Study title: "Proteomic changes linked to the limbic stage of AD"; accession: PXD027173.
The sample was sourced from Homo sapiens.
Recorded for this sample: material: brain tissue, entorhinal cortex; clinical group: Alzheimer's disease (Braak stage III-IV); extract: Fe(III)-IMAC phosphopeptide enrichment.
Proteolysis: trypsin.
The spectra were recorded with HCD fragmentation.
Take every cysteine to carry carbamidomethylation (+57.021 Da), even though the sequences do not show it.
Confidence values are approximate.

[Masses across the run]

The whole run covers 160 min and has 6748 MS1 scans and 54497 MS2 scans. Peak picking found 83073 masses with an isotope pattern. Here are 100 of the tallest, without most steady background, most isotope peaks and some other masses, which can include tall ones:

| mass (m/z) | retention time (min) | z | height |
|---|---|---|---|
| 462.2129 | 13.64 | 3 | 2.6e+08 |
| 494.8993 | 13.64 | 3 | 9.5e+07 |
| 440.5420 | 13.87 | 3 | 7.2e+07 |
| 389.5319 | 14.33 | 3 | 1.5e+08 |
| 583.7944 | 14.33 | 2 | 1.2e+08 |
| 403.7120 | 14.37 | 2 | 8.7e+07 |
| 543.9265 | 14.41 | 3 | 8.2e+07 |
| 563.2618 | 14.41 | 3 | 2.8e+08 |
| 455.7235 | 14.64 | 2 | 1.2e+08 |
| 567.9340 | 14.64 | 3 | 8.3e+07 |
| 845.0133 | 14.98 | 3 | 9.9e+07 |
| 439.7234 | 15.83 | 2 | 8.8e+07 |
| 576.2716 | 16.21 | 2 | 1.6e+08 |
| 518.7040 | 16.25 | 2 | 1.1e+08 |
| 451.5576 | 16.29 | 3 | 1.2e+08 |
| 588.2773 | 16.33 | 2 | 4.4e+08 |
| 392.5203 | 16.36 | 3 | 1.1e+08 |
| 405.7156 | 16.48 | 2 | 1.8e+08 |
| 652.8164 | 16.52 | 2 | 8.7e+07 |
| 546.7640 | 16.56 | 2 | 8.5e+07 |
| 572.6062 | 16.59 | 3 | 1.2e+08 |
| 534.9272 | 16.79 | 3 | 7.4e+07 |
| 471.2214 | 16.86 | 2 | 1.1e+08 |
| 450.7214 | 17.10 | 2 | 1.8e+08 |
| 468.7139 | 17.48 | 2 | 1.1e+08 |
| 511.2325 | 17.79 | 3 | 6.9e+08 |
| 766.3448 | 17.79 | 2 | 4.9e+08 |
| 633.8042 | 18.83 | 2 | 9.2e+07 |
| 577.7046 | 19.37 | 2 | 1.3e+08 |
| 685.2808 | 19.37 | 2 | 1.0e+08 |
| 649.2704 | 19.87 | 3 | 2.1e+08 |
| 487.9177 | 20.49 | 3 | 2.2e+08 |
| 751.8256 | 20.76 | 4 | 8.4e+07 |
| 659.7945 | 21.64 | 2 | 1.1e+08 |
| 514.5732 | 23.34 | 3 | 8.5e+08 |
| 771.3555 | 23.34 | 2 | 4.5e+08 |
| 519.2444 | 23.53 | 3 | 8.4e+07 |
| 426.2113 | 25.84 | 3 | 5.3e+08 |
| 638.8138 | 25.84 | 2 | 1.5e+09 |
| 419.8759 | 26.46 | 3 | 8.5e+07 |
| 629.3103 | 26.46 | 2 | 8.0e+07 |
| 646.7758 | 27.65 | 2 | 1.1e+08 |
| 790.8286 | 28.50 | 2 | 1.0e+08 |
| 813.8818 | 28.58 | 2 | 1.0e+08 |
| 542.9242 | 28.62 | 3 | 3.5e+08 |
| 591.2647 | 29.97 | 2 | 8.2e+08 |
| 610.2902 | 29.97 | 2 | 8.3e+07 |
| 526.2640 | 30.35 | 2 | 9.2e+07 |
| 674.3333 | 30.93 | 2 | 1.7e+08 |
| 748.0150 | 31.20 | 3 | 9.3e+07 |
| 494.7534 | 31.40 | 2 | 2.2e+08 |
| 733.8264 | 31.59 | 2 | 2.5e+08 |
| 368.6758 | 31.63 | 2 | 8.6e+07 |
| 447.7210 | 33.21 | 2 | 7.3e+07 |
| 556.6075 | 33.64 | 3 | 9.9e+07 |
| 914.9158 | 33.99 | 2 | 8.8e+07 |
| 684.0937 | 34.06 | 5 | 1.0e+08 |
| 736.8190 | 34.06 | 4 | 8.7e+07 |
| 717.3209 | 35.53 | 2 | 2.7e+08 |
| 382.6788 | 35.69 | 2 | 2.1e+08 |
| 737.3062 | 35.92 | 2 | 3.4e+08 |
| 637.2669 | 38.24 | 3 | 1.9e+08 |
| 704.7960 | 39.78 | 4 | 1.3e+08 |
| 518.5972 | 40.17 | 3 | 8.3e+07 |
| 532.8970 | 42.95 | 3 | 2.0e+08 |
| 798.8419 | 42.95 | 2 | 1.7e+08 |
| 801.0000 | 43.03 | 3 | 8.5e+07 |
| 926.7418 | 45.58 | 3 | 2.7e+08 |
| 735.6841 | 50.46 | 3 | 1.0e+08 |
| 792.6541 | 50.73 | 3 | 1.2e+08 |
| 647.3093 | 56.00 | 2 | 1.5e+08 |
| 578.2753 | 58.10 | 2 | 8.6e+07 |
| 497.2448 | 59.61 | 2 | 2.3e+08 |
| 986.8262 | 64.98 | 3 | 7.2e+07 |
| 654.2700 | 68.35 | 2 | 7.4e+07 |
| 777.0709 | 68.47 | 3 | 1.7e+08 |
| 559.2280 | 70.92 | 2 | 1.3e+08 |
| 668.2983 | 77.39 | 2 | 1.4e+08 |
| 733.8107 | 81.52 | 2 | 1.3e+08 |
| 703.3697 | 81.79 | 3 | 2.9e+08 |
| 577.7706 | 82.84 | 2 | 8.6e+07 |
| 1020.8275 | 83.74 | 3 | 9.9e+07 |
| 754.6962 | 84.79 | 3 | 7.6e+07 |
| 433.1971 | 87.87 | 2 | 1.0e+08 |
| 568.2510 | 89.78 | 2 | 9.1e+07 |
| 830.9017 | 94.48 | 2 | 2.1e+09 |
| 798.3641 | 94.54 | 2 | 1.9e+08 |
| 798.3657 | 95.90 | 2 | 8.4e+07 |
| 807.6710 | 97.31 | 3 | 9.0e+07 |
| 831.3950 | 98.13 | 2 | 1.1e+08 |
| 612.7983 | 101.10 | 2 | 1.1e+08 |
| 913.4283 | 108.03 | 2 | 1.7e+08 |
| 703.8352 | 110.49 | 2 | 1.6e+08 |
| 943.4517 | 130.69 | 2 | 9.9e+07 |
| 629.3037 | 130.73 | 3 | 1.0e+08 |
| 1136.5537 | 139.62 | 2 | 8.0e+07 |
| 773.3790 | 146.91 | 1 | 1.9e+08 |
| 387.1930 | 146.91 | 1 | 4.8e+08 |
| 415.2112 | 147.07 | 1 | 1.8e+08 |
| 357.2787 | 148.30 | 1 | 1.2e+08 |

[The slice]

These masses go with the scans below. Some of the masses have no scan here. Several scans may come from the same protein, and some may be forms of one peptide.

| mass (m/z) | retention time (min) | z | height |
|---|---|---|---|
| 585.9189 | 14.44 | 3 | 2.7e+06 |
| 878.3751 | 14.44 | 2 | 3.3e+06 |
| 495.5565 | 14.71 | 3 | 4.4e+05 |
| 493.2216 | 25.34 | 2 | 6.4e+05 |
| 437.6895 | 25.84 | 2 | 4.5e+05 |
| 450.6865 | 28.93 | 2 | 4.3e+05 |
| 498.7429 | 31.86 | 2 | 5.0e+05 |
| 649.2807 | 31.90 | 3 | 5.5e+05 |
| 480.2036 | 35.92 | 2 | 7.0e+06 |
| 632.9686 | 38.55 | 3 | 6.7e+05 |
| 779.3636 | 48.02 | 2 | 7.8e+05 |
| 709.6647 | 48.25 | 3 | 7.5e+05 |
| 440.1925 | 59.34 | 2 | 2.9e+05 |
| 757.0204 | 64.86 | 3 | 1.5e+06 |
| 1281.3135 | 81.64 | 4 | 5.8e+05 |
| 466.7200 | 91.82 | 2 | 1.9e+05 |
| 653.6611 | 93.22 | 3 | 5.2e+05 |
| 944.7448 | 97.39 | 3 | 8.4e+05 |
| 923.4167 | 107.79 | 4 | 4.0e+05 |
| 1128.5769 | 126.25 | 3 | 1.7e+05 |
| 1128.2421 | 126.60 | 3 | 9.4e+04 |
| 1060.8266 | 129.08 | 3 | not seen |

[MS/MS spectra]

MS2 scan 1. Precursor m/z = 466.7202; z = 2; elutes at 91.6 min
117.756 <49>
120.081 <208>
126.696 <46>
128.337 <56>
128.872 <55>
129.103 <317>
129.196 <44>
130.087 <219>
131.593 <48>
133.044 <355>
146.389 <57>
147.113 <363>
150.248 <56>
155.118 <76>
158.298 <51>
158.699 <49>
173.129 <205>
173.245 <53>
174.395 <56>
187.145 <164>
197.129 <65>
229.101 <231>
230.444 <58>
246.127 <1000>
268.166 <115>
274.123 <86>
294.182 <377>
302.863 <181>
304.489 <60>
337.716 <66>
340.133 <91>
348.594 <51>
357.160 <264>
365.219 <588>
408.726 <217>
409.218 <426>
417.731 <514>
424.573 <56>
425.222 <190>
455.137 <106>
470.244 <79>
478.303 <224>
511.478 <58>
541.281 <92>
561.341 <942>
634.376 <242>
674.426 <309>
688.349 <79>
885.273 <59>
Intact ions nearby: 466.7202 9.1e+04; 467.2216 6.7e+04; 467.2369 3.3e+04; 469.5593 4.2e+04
Fragment assignments:
120.081	imm. F
129.103	y1-H2O
130.087	y1-NH3
133.044	a1
147.113	y1
246.127	a2
274.123	b2
294.182	y2
337.716	y6-H3PO4++
357.160	b3-H3PO4
365.219	y3
417.731	p-H3PO4++
455.137	b3
470.244	b4-H3PO4
478.303	y4
541.281	b5-H3PO4
561.341	y5-H3PO4
674.426	y6-H3PO4
688.349	b6-H3PO4
Best candidate: CLT(ph)IAFK (confidence 0.99)

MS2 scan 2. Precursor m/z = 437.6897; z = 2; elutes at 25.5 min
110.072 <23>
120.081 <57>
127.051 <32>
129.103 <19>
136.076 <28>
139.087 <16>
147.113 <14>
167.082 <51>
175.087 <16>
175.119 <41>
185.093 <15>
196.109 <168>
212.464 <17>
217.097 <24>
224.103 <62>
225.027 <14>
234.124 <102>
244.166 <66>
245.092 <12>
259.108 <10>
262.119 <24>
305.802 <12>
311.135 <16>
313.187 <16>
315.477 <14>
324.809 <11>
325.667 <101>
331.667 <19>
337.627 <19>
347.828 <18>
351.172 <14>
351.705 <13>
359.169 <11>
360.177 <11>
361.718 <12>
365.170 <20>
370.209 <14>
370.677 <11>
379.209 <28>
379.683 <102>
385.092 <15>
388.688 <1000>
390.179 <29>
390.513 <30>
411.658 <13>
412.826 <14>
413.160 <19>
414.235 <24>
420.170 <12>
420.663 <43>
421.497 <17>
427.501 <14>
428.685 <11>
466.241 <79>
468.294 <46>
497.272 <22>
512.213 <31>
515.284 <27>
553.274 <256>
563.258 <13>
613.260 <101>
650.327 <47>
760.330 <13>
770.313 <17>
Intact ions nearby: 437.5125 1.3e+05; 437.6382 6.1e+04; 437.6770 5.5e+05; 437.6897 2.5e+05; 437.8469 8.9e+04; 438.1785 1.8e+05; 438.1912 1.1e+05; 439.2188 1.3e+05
Fragment assignments:
120.081	imm. F
129.103	y1-H2O
147.113	y1
234.124	a2
244.166	y2
245.092	b2-NH3
262.119	b2
313.187	y3-H3PO4
414.235	y4-H3PO4
428.685	p-H2O++
512.213	y4
515.284	y5-H3PO4
613.260	y5
760.330	y6
Best candidate: NFTTS(ph)PK (confidence 0.90); else NFTT(ph)SPK (confidence 0.10)

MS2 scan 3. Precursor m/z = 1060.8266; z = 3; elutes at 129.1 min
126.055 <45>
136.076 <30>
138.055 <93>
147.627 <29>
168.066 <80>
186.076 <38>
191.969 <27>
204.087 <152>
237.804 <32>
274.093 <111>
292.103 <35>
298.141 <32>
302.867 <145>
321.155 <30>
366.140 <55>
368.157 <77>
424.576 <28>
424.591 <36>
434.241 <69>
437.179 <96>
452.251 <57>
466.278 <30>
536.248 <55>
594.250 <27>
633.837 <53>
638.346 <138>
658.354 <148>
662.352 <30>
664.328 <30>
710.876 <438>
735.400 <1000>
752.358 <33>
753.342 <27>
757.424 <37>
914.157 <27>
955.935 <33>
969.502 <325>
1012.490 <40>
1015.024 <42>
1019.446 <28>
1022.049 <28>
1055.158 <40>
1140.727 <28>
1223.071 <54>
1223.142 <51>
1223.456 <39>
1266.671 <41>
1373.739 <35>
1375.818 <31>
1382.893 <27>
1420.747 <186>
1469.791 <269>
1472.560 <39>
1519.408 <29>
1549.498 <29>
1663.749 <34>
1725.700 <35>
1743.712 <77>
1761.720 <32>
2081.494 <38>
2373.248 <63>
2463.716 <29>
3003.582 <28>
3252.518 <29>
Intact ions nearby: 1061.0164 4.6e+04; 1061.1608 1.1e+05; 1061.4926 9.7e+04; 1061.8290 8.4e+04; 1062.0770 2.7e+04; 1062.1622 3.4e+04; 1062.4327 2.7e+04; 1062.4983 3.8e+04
Fragment assignments:
452.251	internal PGPSL
633.837	y12++
658.354	y6
662.352	y13++
710.876	y14++
757.424	y7
969.502	y9
1015.024	y20-H2O++
1055.158	p-NH3+++
1266.671	y12
1420.747	y14
1472.560	b13-NH3
1743.712	b16-NH3
Best candidate: ENGHVTISES(ph)PEELGTPGPSLPDVPGIESR (confidence 0.25); else ENGHVT(ph)ISESPEELGTPGPSLPDVPGIESR (confidence 0.15); else ENGHVTIS(ph)ESPEELGTPGPSLPDVPGIESR (confidence 0.10); else ENGHVTISESPEELGT(ph)PGPSLPDVPGIESR (confidence 0.05)

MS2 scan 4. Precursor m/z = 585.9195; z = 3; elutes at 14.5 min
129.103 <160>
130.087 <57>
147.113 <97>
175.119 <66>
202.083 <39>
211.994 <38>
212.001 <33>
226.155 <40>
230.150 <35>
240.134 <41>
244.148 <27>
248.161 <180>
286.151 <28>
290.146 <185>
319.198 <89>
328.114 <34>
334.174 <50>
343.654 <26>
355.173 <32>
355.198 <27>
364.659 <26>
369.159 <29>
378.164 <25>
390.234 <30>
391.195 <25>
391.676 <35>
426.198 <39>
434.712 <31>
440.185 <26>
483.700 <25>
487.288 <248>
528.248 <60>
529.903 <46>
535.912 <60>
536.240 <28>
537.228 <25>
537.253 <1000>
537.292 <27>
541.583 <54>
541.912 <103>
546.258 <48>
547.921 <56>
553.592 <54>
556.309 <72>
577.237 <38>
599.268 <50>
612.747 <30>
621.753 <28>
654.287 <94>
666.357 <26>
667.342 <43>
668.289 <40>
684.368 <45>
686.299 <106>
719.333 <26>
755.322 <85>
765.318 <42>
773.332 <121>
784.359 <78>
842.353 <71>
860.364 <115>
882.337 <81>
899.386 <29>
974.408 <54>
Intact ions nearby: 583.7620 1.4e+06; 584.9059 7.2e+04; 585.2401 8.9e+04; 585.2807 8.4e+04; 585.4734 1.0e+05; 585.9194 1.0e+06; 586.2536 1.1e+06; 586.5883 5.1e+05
Fragment assignments:
129.103	y1-H2O
130.087	y1-NH3
147.113	y1
226.155	b2
230.150	y2-H2O
240.134	internal PAA
244.148	y5++
248.161	y2
319.198	y3
343.654	b6++
355.198	b3
378.164	b7-H2O++
390.234	y4
391.676	y7++
440.185	y8-NH3++
483.700	y9-NH3++
487.288	y5
556.309	y6-H3PO4
599.268	b5
654.287	y6
668.289	b6-H2O
684.368	y7-H3PO4
686.299	b6
755.322	b7-H2O
765.318	y7-NH3
773.332	b7
842.353	b8-H2O
860.364	b8
974.408	b9
Best candidate: KPEEDSSSNQS(ph)PAATK (confidence 0.99)

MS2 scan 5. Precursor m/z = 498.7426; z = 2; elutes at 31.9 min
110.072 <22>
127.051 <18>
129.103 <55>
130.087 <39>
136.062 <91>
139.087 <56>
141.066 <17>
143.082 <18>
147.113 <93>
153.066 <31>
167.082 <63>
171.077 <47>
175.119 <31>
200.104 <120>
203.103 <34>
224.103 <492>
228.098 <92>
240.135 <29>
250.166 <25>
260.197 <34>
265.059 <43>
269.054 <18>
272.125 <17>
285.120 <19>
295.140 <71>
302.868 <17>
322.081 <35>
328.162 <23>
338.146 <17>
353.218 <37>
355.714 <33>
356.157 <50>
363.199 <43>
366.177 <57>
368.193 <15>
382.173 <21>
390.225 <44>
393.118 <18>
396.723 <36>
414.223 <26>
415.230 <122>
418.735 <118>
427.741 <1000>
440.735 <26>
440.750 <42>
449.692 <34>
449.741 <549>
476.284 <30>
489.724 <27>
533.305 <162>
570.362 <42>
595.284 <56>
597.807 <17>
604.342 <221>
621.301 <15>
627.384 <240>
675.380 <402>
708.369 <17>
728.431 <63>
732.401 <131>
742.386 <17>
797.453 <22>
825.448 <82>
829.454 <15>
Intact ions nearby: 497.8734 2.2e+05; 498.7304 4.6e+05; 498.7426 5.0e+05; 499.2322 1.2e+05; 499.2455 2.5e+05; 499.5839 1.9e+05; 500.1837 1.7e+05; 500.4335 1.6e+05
Fragment assignments:
129.103	y1-H2O
130.087	y1-NH3
147.113	y1
171.077	b2-H3PO4
250.166	y5++
260.197	y2
269.054	b2
272.125	b3-H3PO4
355.714	y8-H2O++
570.362	y6
627.384	y7
728.431	y8
797.453	y9-H3PO4
Best candidate: TS(ph)TGAPAAIK (confidence 0.60); else T(ph)STGAPAAIK (confidence 0.30)

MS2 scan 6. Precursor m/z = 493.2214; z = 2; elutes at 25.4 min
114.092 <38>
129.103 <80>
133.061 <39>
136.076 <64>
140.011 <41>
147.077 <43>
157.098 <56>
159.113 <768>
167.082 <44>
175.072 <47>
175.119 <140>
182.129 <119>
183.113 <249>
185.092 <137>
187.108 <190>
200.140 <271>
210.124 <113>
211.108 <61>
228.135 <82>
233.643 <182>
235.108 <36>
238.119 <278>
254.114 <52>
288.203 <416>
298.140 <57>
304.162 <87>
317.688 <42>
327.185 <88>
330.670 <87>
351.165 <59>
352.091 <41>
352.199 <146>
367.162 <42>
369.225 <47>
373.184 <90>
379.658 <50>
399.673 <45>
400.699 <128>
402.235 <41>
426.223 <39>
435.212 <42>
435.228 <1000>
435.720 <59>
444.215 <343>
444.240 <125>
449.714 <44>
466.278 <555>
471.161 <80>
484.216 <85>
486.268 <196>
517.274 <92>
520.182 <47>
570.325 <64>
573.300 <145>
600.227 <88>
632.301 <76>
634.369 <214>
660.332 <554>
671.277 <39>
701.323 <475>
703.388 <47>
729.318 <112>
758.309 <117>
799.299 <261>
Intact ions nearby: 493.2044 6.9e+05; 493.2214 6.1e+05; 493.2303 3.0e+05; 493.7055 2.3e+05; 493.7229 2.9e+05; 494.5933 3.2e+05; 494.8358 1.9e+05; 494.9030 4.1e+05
Fragment assignments:
175.119	y1
200.140	a2
210.124	b2-H2O
211.108	b2-NH3
228.135	b2
298.140	b3-NH3
304.162	y2
330.670	y6-H3PO4++
373.184	y3-H3PO4
379.658	y6++
471.161	y3
484.216	p-H2O++
486.268	y4-H3PO4
573.300	y5-H3PO4
660.332	y6-H3PO4
671.277	y5
758.309	y6
Best candidate: QVSSLS(ph)ER (confidence 0.98)

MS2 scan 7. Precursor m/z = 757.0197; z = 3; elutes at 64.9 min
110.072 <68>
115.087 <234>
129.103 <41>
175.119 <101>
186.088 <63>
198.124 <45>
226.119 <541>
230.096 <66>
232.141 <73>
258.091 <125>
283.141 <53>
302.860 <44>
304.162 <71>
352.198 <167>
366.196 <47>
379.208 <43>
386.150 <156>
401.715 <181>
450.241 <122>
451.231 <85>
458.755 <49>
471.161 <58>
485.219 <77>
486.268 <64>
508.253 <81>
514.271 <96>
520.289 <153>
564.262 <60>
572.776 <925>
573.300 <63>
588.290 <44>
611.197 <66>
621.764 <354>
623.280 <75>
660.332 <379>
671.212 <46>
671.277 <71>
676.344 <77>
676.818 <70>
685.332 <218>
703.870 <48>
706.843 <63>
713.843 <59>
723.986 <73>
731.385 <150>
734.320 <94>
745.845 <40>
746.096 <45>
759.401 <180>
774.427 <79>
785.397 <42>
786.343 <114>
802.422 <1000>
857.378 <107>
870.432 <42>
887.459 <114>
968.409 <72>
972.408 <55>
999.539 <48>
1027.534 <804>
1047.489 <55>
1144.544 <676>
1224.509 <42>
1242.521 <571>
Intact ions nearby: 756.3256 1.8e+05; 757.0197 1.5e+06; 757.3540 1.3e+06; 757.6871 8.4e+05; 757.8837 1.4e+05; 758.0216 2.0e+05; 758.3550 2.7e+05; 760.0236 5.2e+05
Compared with scan 6, the neutral mass is about 1283.61 Da heavier. Shared peaks include that scan's y1, y2, y3 and y5.
Fragment assignments:
110.072	imm. H
175.119	y1
186.088	internal NA
198.124	internal PQ-CO
226.119	internal PQ
230.096	internal PC-CO
258.091	internal PC
283.141	internal APN
304.162	y2
352.198	b3
366.196	b7++
386.150	internal QPC
401.715	b8++
450.241	b9++
451.231	internal PAPNA
471.161	y3
485.219	internal PCQV
486.268	y4-H3PO4
508.253	internal PNAPQ
514.271	b10++
520.289	b5
572.776	y10-H3PO4++
573.300	y5-H3PO4
621.764	y10++
660.332	y6-H3PO4
671.277	y5
685.332	y12-H3PO4++
706.843	b13++
731.385	b7
734.320	y12++
759.401	y7-H3PO4
774.427	a8
785.397	b8-NH3
802.422	b8
857.378	y7
887.459	y8-H3PO4
968.409	y8-NH3
999.539	a10
1027.534	b10
1047.489	y9-H3PO4
1144.544	y10-H3PO4
1224.509	y10-H2O
1242.521	y10
Best candidate: TLHPAPNAPQPCQVSSLS(ph)ER (confidence 0.95); else TLHPAPNAPQPCQVSS(ph)LSER (confidence 0.05)

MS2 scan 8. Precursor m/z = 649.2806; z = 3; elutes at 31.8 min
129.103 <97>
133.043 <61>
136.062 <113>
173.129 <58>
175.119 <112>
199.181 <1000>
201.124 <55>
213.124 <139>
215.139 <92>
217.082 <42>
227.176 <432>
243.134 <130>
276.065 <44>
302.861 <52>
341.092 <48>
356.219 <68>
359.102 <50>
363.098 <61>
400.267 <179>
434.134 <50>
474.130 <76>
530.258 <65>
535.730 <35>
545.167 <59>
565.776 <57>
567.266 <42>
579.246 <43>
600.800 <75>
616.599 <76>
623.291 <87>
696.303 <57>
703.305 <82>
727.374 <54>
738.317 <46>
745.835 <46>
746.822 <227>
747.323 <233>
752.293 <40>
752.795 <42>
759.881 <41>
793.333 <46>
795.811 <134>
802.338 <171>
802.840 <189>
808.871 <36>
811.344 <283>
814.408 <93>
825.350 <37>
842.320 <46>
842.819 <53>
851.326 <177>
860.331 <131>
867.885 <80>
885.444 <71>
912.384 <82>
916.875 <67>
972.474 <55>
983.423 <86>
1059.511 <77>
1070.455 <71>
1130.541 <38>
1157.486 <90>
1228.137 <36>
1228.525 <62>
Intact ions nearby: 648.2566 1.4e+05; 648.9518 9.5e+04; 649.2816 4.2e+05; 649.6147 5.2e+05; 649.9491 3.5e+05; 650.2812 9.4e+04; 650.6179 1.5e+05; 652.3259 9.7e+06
Fragment assignments:
133.043	imm. C(cam)
175.119	y1
199.181	a2
215.139	internal IE-CO
217.082	internal ES
227.176	b2
243.134	internal IE
276.065	internal CD
356.219	b3
363.098	internal SCD
400.267	y3
434.134	internal SCDA
530.258	y10-H3PO4++
535.730	y9++
565.776	y11-H3PO4++
567.266	y4
579.246	y10++
623.291	y12-H3PO4++
696.303	y5
703.305	y13-H3PO4++
727.374	y6-H3PO4
746.822	y14-H3PO4++
747.323	y14-H3PO4++ isotope
752.293	y13++
752.795	y13++ isotope
795.811	y14++
811.344	y15-H3PO4++
814.408	y7-H3PO4
825.350	y6
851.326	y15-H2O++
860.331	y15++
867.885	y16-H3PO4++
885.444	y8-H3PO4
912.384	y7
916.875	y16++
972.474	y9-H3PO4
983.423	y8
1059.511	y10-H3PO4
1070.455	y9
1130.541	y11-H3PO4
1157.486	y10
1228.525	y11
Best candidate: IIESCDASSASEES(ph)PKR (confidence 0.99)

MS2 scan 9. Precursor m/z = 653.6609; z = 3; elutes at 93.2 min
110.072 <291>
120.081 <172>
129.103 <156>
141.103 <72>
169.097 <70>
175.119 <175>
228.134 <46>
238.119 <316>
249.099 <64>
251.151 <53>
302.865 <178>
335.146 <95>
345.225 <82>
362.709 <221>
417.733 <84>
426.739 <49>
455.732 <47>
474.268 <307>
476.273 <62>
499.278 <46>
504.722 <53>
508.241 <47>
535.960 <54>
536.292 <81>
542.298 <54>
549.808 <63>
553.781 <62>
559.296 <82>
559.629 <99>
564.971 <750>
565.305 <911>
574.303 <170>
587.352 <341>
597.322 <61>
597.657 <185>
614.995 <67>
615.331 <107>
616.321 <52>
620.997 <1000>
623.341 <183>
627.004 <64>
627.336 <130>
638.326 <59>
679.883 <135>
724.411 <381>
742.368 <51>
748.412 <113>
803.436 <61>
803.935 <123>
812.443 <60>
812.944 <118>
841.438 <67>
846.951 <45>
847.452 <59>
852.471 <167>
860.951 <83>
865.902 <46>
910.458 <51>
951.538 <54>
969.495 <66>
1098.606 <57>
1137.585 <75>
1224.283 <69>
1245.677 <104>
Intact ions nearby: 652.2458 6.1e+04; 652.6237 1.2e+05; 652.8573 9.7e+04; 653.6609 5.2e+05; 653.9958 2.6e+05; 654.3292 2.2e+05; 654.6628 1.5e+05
Fragment assignments:
110.072	imm. H
120.081	imm. F
141.103	a2
169.097	b2
175.119	y1
228.134	internal VQ
238.119	b3-H3PO4
251.151	internal HI
345.225	y3
362.709	y6++
417.733	y7-H2O++
426.739	y7++
455.732	b8-H3PO4++
474.268	y4
476.273	y8++
504.722	b8++
549.808	y9++
587.352	y5
616.321	b6-H3PO4
620.997	p-H3PO4+++
623.341	y10++
679.883	y11++
724.411	y6
748.412	y12++
803.436	y13-H2O++
803.935	y13-NH3++
812.443	y13++
846.951	y14-H3PO4++
847.452	y14-H3PO4++ isotope
852.471	y7
910.458	b8-H3PO4
951.538	y8
1098.606	y9
1137.585	b10-H3PO4
1245.677	y10
Best candidate: APS(ph)QHIFFVQHIEAVR (confidence 0.99)

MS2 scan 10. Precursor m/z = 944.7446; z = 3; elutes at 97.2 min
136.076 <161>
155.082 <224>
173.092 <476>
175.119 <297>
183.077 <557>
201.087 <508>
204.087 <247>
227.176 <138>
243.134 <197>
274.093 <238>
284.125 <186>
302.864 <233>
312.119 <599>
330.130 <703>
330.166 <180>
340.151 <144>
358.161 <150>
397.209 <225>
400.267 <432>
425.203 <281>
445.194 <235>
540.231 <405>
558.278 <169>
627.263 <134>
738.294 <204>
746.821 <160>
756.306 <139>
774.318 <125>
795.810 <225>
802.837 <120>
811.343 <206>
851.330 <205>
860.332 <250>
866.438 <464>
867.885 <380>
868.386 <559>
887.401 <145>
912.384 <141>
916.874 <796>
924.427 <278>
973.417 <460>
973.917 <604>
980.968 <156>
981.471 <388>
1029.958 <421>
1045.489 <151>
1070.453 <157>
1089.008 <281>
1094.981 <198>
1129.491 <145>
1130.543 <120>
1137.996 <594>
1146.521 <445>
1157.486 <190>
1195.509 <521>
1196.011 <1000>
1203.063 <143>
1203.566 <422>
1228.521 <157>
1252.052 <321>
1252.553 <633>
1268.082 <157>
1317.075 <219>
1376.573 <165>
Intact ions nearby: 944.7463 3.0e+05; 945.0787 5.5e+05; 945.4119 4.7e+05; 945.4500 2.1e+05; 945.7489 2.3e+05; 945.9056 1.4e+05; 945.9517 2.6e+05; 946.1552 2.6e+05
Against scan 8, the neutral mass is about 886.39 Da heavier. The peaks in common include that scan's y3, y7, y9, y10, y11, y14++, y15++ and y16++. Shifted by that mass, divided by the ion's charge: scan 8's y13++ to 1195.509 (y21++ here).
Fragment assignments:
173.092	a2
175.119	y1
183.077	b2-H2O
201.087	b2
227.176	internal LI
243.134	internal EL
312.119	b3-H2O
330.130	b3
330.166	internal SEL
340.151	internal ELD-H2O
358.161	internal ELD
400.267	y3
425.203	b4-H2O
445.194	internal ELDS
540.231	b5-H2O
627.263	b6-H2O
746.821	y14-H3PO4++
756.306	b7-H2O
774.318	b7
795.810	y14++
811.343	y15-H3PO4++
851.330	y15-H2O++
860.332	y15++
867.885	y16-H3PO4++
868.386	y16-H3PO4++ isotope
887.401	b8
912.384	y7
916.874	y16++
924.427	y17-H3PO4++
973.417	y17++
973.917	y17++ isotope
980.968	y18-H3PO4++
1029.958	y18++
1045.489	y19-H3PO4++
1070.453	y9
1089.008	y20-H3PO4++
1129.491	y20-NH3++
1130.543	y11-H3PO4
1137.996	y20++
1146.521	y21-H3PO4++
1157.486	y10
1195.509	y21++
1196.011	y21++ isotope
1203.063	y22-H3PO4++
1228.521	y11
1252.052	y22++
1252.553	y22++ isotope
Best candidate: EAELDSELIIESCDASSASEES(ph)PKR (confidence 0.80); else EAELDSELIIESCDASSAS(ph)EESPKR (confidence 0.15)

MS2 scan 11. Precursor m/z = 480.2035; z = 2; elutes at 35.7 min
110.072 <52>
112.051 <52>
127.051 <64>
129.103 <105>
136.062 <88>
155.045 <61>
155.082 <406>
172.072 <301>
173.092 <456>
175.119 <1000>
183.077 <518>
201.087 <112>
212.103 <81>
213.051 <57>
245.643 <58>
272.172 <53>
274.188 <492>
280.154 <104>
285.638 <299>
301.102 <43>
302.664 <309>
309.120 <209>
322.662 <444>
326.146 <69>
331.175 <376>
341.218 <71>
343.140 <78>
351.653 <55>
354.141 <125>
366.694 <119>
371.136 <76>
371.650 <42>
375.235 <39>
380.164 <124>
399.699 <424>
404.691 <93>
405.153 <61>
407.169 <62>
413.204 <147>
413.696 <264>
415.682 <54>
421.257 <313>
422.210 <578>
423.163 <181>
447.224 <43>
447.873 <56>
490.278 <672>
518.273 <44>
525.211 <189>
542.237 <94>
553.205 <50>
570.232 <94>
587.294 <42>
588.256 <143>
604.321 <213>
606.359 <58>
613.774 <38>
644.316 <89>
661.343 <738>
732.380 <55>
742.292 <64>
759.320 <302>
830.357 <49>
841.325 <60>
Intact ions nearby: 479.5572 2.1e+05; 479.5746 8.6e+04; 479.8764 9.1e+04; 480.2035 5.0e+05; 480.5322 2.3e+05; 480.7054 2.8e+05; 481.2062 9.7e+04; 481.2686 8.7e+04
Fragment assignments:
172.072	internal GN
173.092	a2
175.119	y1
183.077	b2-H2O
201.087	b2
245.643	y4-H3PO4++
274.188	y2
302.664	y5-H3PO4++
331.175	y6-H3PO4++
343.140	y5-NH3++
351.653	y5++
354.141	b4-H2O
366.694	y7-H3PO4++
371.650	y6-NH3++
380.164	y6++
407.169	y7-NH3++
415.682	y7++
421.257	y3
490.278	y4-H3PO4
588.256	y4
604.321	y5-H3PO4
661.343	y6-H3PO4
732.380	y7-H3PO4
742.292	y6-NH3
759.320	y6
830.357	y7
Best candidate: EAGNS(ph)FVR (confidence 0.99)

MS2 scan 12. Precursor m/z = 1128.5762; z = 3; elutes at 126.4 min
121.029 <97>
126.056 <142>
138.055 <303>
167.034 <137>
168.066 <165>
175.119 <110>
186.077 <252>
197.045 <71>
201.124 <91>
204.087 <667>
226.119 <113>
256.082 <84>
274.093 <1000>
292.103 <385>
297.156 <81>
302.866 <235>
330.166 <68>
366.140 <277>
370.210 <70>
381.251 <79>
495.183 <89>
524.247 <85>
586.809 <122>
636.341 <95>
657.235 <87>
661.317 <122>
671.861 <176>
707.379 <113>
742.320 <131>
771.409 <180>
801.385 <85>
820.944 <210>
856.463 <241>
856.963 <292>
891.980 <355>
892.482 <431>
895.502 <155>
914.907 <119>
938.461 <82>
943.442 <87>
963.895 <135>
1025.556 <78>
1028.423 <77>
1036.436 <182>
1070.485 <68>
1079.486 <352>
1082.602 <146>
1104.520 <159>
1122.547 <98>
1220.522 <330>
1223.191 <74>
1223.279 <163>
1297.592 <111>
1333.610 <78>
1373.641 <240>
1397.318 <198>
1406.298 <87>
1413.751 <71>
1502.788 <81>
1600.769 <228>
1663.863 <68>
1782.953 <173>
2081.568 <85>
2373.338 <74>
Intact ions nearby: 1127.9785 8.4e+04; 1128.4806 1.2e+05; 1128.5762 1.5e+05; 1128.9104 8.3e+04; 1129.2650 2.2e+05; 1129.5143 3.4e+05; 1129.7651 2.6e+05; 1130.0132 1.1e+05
Fragment assignments:
370.210	internal VAAQ
381.251	internal PVAL
586.809	b11++
636.341	b12++
661.317	y7
671.861	b13++
707.379	b14++
771.409	b15++
820.944	b16++
856.463	b17++
856.963	b17++ isotope
891.980	b18++
892.482	b18++ isotope
938.461	y10-H3PO4
1025.556	b21++
1036.436	y10
1220.522	y12
1333.610	y13
1413.751	b14
1502.788	y16-H3PO4
1600.769	y16
1782.953	b18
Best candidate: RPPEEPPVAAQVAAQVAAPVALPSPPT(ph)PSDGGTK via the M+1 peak (confidence 0.85)

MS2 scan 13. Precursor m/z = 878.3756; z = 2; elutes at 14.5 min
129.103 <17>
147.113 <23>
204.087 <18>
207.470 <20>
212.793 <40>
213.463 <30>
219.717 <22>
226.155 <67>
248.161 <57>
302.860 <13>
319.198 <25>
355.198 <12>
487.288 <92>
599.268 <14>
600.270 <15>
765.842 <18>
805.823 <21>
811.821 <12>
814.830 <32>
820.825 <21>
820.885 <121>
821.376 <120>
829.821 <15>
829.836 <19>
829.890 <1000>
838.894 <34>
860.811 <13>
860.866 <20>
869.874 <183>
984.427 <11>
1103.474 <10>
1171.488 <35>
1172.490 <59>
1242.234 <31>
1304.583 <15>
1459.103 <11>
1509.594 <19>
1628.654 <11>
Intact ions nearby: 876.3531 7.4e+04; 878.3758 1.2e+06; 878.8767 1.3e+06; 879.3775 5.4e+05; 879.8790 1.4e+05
The same neutral mass as scan 4, in a different charge state and at about the same time. Shared peaks include scan 4's b2, b3, b5, y1, y2, y3 and y5.
Fragment assignments:
129.103	y1-H2O
147.113	y1
226.155	b2
248.161	y2
319.198	y3
355.198	b3
487.288	y5
599.268	b5
805.823	y15-NH3++
1171.488	b11-H3PO4
Best candidate: KPEEDSSSNQS(ph)PAATK (confidence 0.60); else KPEEDSSS(ph)NQSPAATK (confidence 0.10); else KPEEDS(ph)SSNQSPAATK (confidence 0.10); else KPEEDSS(ph)SNQSPAATK (confidence 0.10)

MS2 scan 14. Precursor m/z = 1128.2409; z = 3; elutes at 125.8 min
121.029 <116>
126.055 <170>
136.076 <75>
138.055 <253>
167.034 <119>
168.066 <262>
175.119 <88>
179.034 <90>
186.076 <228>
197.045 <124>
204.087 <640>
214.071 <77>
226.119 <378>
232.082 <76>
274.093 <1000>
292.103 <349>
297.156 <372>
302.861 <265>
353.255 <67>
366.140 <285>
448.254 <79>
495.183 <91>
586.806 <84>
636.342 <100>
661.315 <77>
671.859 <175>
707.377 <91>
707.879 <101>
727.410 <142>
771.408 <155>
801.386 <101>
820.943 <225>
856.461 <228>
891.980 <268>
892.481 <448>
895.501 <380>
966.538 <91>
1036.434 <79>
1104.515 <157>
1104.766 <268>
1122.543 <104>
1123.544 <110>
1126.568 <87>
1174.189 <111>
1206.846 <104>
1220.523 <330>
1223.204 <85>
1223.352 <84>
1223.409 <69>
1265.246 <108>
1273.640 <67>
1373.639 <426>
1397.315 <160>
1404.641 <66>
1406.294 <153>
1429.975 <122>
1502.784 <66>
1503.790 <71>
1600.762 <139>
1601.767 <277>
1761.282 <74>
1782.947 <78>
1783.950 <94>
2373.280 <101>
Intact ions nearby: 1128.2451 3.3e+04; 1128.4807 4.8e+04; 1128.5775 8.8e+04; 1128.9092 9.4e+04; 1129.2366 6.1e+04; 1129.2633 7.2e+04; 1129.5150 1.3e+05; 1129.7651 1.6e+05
Fragment assignments:
586.806	b11++
636.342	b12++
661.315	y7
671.859	b13++
707.377	b14++
707.879	b14++ isotope
771.408	b15++
820.943	b16++
856.461	b17++
891.980	b18++
892.481	b18++ isotope
1036.434	y10
1220.523	y12
1404.641	y14
1502.784	y16-H3PO4
1503.790	y16-H3PO4 isotope
1600.762	y16
1782.947	b18
1783.950	b18 isotope
Best candidate: RPPEEPPVAAQVAAQVAAPVALPSPPT(ph)PSDGGTK (confidence 0.80)

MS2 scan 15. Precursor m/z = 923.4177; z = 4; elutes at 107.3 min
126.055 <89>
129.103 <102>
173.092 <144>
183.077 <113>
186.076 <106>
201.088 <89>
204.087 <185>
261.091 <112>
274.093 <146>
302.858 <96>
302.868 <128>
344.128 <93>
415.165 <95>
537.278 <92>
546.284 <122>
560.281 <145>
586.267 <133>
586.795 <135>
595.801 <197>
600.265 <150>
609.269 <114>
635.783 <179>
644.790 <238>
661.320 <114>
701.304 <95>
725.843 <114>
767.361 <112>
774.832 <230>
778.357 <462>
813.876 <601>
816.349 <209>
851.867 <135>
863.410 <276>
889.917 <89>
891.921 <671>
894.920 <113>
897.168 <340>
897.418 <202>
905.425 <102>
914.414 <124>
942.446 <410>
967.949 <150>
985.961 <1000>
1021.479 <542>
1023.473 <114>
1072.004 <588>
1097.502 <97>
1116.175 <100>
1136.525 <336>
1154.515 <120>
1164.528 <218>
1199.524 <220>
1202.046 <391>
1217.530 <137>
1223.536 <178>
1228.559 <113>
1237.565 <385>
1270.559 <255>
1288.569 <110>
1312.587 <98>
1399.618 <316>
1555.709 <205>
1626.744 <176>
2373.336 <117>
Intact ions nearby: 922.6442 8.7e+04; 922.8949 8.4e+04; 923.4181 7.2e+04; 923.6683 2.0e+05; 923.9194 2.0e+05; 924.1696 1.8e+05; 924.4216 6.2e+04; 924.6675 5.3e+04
Fragment assignments:
129.103	y1-H2O
173.092	a2
183.077	b2-H2O
201.088	b2
261.091	internal ME
560.281	b12-H3PO4++
595.801	b13-H3PO4++
600.265	b12-H2O++
609.269	b12++
635.783	b13-H2O++
644.790	b13++
661.320	b14-H3PO4++
701.304	b14-H2O++
725.843	b15-H3PO4++
774.832	b15++
778.357	y15++
813.876	y16++
816.349	b16-H2O++
851.867	b17-H2O++
863.410	y17++
891.921	y18++
942.446	y19++
985.961	y20++
1021.479	y21++
1023.473	y9
1072.004	y22++
1116.175	y33+++
1136.525	y23++
1154.515	y10
1199.524	b12-H2O
1202.046	y24++
1217.530	b12
1228.559	y25-H2O++
1237.565	y25++
1270.559	b13-H2O
1288.569	b13
1312.587	y12
1399.618	y13
1555.709	y15
1626.744	y16
Best candidate: EAGSGPARQS(ph)PVAMETASTGVAGVSSAMDHTFSTTSK (confidence 0.80); else EAGS(ph)GPARQSPVAMETASTGVAGVSSAMDHTFSTTSK (confidence 0.05)

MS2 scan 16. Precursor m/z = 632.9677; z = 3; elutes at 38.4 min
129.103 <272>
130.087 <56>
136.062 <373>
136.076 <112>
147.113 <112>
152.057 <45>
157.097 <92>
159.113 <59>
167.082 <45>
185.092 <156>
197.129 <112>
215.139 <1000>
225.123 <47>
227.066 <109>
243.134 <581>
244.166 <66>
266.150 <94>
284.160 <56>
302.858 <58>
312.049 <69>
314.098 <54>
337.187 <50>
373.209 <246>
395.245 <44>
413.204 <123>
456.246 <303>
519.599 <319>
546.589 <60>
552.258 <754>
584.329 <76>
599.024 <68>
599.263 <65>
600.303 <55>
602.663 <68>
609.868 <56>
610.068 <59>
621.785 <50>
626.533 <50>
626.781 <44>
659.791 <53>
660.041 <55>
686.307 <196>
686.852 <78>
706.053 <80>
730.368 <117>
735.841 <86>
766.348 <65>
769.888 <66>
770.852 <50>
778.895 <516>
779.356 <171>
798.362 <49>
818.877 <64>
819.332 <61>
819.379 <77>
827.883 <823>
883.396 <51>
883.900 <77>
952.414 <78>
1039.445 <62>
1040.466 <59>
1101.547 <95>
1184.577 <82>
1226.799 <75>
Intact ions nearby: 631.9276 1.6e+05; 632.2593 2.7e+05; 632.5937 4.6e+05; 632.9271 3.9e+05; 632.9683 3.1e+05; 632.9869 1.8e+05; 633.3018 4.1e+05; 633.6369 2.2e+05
Fragment assignments:
129.103	y1-H2O
130.087	y1-NH3
147.113	y1
157.097	internal PS-CO
167.082	internal PS-H2O
185.092	internal PS
215.139	a2
225.123	b2-H2O
243.134	b2
266.150	internal PSV-H2O
284.160	internal PSV
373.209	y3
413.204	internal EPSV
456.246	y4-H3PO4
552.258	y14+++
600.303	p-H3PO4+++
621.785	y10++
686.307	y11++
686.852	y12-H3PO4++
730.368	y13-H3PO4++
735.841	y12++
778.895	y14-H3PO4++
779.356	y13++
818.877	y14-H2O++
819.379	y14-H2O++ isotope
827.883	y14++
883.396	y15-H2O++
883.900	y15-H2O++ isotope
1040.466	y8
Best candidate: IEPSVETTTQEKT(ph)PEK (confidence 0.98)

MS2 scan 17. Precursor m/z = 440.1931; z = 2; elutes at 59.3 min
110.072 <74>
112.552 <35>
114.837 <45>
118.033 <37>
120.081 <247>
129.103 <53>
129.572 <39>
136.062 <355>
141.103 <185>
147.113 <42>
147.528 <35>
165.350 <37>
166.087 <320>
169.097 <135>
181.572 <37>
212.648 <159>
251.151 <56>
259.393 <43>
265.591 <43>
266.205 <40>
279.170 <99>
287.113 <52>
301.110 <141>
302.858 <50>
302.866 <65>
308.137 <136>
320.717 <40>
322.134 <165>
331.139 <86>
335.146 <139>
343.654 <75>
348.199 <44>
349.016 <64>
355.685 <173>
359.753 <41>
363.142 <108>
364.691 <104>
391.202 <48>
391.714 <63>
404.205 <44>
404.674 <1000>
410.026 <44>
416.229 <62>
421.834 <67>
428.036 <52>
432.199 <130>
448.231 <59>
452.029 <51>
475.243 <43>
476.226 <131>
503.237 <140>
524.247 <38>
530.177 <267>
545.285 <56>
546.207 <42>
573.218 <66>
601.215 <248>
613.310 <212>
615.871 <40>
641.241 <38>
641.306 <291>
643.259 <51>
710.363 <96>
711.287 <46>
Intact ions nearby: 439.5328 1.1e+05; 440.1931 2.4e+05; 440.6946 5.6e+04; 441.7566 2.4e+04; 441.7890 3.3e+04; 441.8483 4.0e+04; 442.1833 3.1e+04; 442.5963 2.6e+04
Fragment assignments:
110.072	imm. H
120.081	imm. F
141.103	a2
166.087	y1
169.097	b2
251.151	internal HI
279.170	y2
301.110	b5++
355.685	y6-H3PO4++
391.202	p-H3PO4++
404.674	y6++
416.229	y3
503.237	b5-H3PO4
530.177	internal PS(ph)QH
546.207	internal S(ph)QHI
573.218	a5
601.215	b5
613.310	y5-H3PO4
643.259	internal PS(ph)QHI
710.363	y6-H3PO4
711.287	y5
Best candidate: APS(ph)QHIF (confidence 0.98)

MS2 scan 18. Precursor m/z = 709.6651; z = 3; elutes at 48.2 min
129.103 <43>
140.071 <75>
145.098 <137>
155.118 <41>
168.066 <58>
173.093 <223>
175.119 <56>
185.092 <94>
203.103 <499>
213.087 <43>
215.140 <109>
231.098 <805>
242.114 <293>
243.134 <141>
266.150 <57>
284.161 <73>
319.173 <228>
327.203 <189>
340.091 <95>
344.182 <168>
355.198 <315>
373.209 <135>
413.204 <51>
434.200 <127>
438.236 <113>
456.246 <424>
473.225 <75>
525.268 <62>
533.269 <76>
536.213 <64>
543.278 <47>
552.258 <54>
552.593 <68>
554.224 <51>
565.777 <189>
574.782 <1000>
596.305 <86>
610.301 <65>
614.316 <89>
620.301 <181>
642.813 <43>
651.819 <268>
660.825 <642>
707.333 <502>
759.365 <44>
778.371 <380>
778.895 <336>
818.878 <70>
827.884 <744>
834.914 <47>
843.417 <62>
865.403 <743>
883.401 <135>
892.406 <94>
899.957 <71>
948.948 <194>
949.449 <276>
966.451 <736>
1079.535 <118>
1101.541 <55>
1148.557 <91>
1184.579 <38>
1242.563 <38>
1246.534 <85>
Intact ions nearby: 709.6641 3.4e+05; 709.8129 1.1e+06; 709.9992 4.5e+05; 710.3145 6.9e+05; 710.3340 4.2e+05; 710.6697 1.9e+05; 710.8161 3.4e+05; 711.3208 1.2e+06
Relative to scan 16, the neutral mass is about 230.09 Da heavier. Recurring here: scan 16's y3 and y14++. Moved by the same mass: scan 16's b2 to 473.225 (b4 here).
Fragment assignments:
129.103	y1-H2O
203.103	a2
213.087	b2-H2O
231.098	b2
266.150	internal PSV-H2O
284.161	internal PSV
344.182	b3
355.198	y3-H2O
373.209	y3
413.204	internal EPSV
456.246	y4-H3PO4
473.225	b4
536.213	y4-H2O
554.224	y4
778.895	y14-H3PO4++
818.878	y14-H2O++
827.884	y14++
843.417	y15-H3PO4++
883.401	y15-H2O++
892.406	y15++
899.957	y16-H3PO4++
948.948	y16++
949.449	y16++ isotope
1242.563	y10
Best candidate: TEIEPSVETTTQEKT(ph)PEK (confidence 0.90)

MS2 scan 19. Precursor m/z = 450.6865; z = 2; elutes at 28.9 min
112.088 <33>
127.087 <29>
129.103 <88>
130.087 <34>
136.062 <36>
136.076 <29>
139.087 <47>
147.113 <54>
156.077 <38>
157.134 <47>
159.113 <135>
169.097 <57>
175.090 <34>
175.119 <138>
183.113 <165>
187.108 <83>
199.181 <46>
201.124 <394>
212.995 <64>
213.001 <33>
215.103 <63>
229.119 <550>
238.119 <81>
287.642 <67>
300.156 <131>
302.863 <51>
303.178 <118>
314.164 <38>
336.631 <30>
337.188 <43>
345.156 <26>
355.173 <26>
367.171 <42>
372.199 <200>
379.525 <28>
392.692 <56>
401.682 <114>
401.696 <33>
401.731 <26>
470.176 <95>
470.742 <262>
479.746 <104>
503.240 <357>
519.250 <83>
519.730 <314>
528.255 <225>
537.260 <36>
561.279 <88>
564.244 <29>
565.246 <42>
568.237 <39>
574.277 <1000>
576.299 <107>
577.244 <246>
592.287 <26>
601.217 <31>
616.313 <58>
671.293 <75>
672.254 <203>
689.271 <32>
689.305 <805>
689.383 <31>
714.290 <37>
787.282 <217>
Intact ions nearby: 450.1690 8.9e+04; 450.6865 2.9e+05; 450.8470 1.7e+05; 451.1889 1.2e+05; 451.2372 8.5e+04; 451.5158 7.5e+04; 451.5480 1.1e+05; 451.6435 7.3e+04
Fragment assignments:
112.088	imm. R-NH3
175.119	y1
201.124	a2
229.119	b2
287.642	y5-H3PO4++
300.156	b3
303.178	y2
336.631	y5++
345.156	y6-H3PO4++
372.199	y3-H3PO4
401.696	p-H3PO4++
470.176	y3
503.240	y4-H3PO4
574.277	y5-H3PO4
601.217	y4
672.254	y5
689.305	y6-H3PO4
787.282	y6
Best candidate: LDAMS(ph)QR (confidence 0.99)

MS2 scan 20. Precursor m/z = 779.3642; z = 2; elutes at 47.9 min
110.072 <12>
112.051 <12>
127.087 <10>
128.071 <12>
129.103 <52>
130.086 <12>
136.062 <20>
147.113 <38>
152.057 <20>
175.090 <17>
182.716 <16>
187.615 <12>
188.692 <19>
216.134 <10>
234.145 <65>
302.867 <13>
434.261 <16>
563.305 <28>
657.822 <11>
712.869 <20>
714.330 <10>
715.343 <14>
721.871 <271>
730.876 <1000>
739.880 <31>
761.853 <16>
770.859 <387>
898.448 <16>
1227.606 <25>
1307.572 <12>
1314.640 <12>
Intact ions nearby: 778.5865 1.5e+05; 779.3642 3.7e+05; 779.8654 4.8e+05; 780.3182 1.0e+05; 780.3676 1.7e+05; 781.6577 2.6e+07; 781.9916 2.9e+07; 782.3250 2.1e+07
Fragment assignments:
129.103	y1-H2O
130.086	y1-NH3
147.113	y1
216.134	y2-H2O
234.145	y2
434.261	y4
563.305	y5
770.859	p-NH3++
1307.572	b12-NH3
Best candidate: EGALSRVS(ph)DESLSK (confidence 0.50); else EGALS(ph)RVSDESLSK (confidence 0.35)

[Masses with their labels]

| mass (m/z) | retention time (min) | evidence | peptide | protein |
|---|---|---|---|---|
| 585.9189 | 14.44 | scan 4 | KPEEDSSSNQS(ph)PAATK | RTN1 |
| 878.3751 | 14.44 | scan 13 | KPEEDSSSNQS(ph)PAATK (site uncertain) | RTN1 |
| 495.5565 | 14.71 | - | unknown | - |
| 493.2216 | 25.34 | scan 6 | QVSSLS(ph)ER | PLCD3 |
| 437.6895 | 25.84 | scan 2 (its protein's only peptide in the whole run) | NFTTS(ph)PK (site uncertain) | USP4 (rests on one peptide) |
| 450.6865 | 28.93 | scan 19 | LDAMS(ph)QR | PLCD3 |
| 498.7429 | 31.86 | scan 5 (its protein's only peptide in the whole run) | TS(ph)TGAPAAIK (site uncertain) | CAPG (rests on one peptide) |
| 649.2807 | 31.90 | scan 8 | IIESCDASSASEES(ph)PKR | RTN1 |
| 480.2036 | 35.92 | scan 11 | EAGNS(ph)FVR | PLCD3 |
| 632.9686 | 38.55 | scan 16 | IEPSVETTTQEKT(ph)PEK | RTN1 |
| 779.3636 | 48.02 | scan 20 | EGALSRVS(ph)DESLSK (site uncertain) | SLC20A2 |
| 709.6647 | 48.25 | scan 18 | TEIEPSVETTTQEKT(ph)PEK | RTN1 |
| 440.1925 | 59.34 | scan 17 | APS(ph)QHIF | PLCD3 |
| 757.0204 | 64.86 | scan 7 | TLHPAPNAPQPCQVSSLS(ph)ER (site uncertain) | PLCD3 |
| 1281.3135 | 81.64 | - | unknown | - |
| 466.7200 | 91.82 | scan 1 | CLT(ph)IAFK | PLCD3 |
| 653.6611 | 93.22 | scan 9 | APS(ph)QHIFFVQHIEAVR | PLCD3 |
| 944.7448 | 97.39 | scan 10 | EAELDSELIIESCDASSASEES(ph)PKR (site uncertain) | RTN1 |
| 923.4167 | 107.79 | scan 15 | EAGSGPARQS(ph)PVAMETASTGVAGVSSAMDHTFSTTSK (site uncertain) | RTN1 |
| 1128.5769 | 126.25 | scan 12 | RPPEEPPVAAQVAAQVAAPVALPSPPT(ph)PSDGGTK via the M+1 peak | PLCD3 |
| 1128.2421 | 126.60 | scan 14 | RPPEEPPVAAQVAAQVAAPVALPSPPT(ph)PSDGGTK (uncertain) | PLCD3, if the peptide is right |
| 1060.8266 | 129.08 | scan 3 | ENGHVTISES(ph)PEELGTPGPSLPDVPGIESR (only a guess) | RTN1, if the peptide is right |

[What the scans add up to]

- Scans 1, 6, 7, 9, 11, 12, 17 and 19: 8 peptides of 1-phosphatidylinositol 4,5-bisphosphate phosphodiesterase delta-3 (PLCD3, Q8N3E9). These scans cover residues 11-44, 103-118, 138-144, 174-180, 542-561 and 569-576 of its 789 residues. Scan 14 may belong here too.
- Scans 4, 8, 10, 13, 15, 16 and 18: 6 peptides of Reticulon-1 (RTN1, Q16799). These scans cover residues 62-98, 286-303, 459-483 and 553-568 of its 776 residues. Scan 3 may belong here too.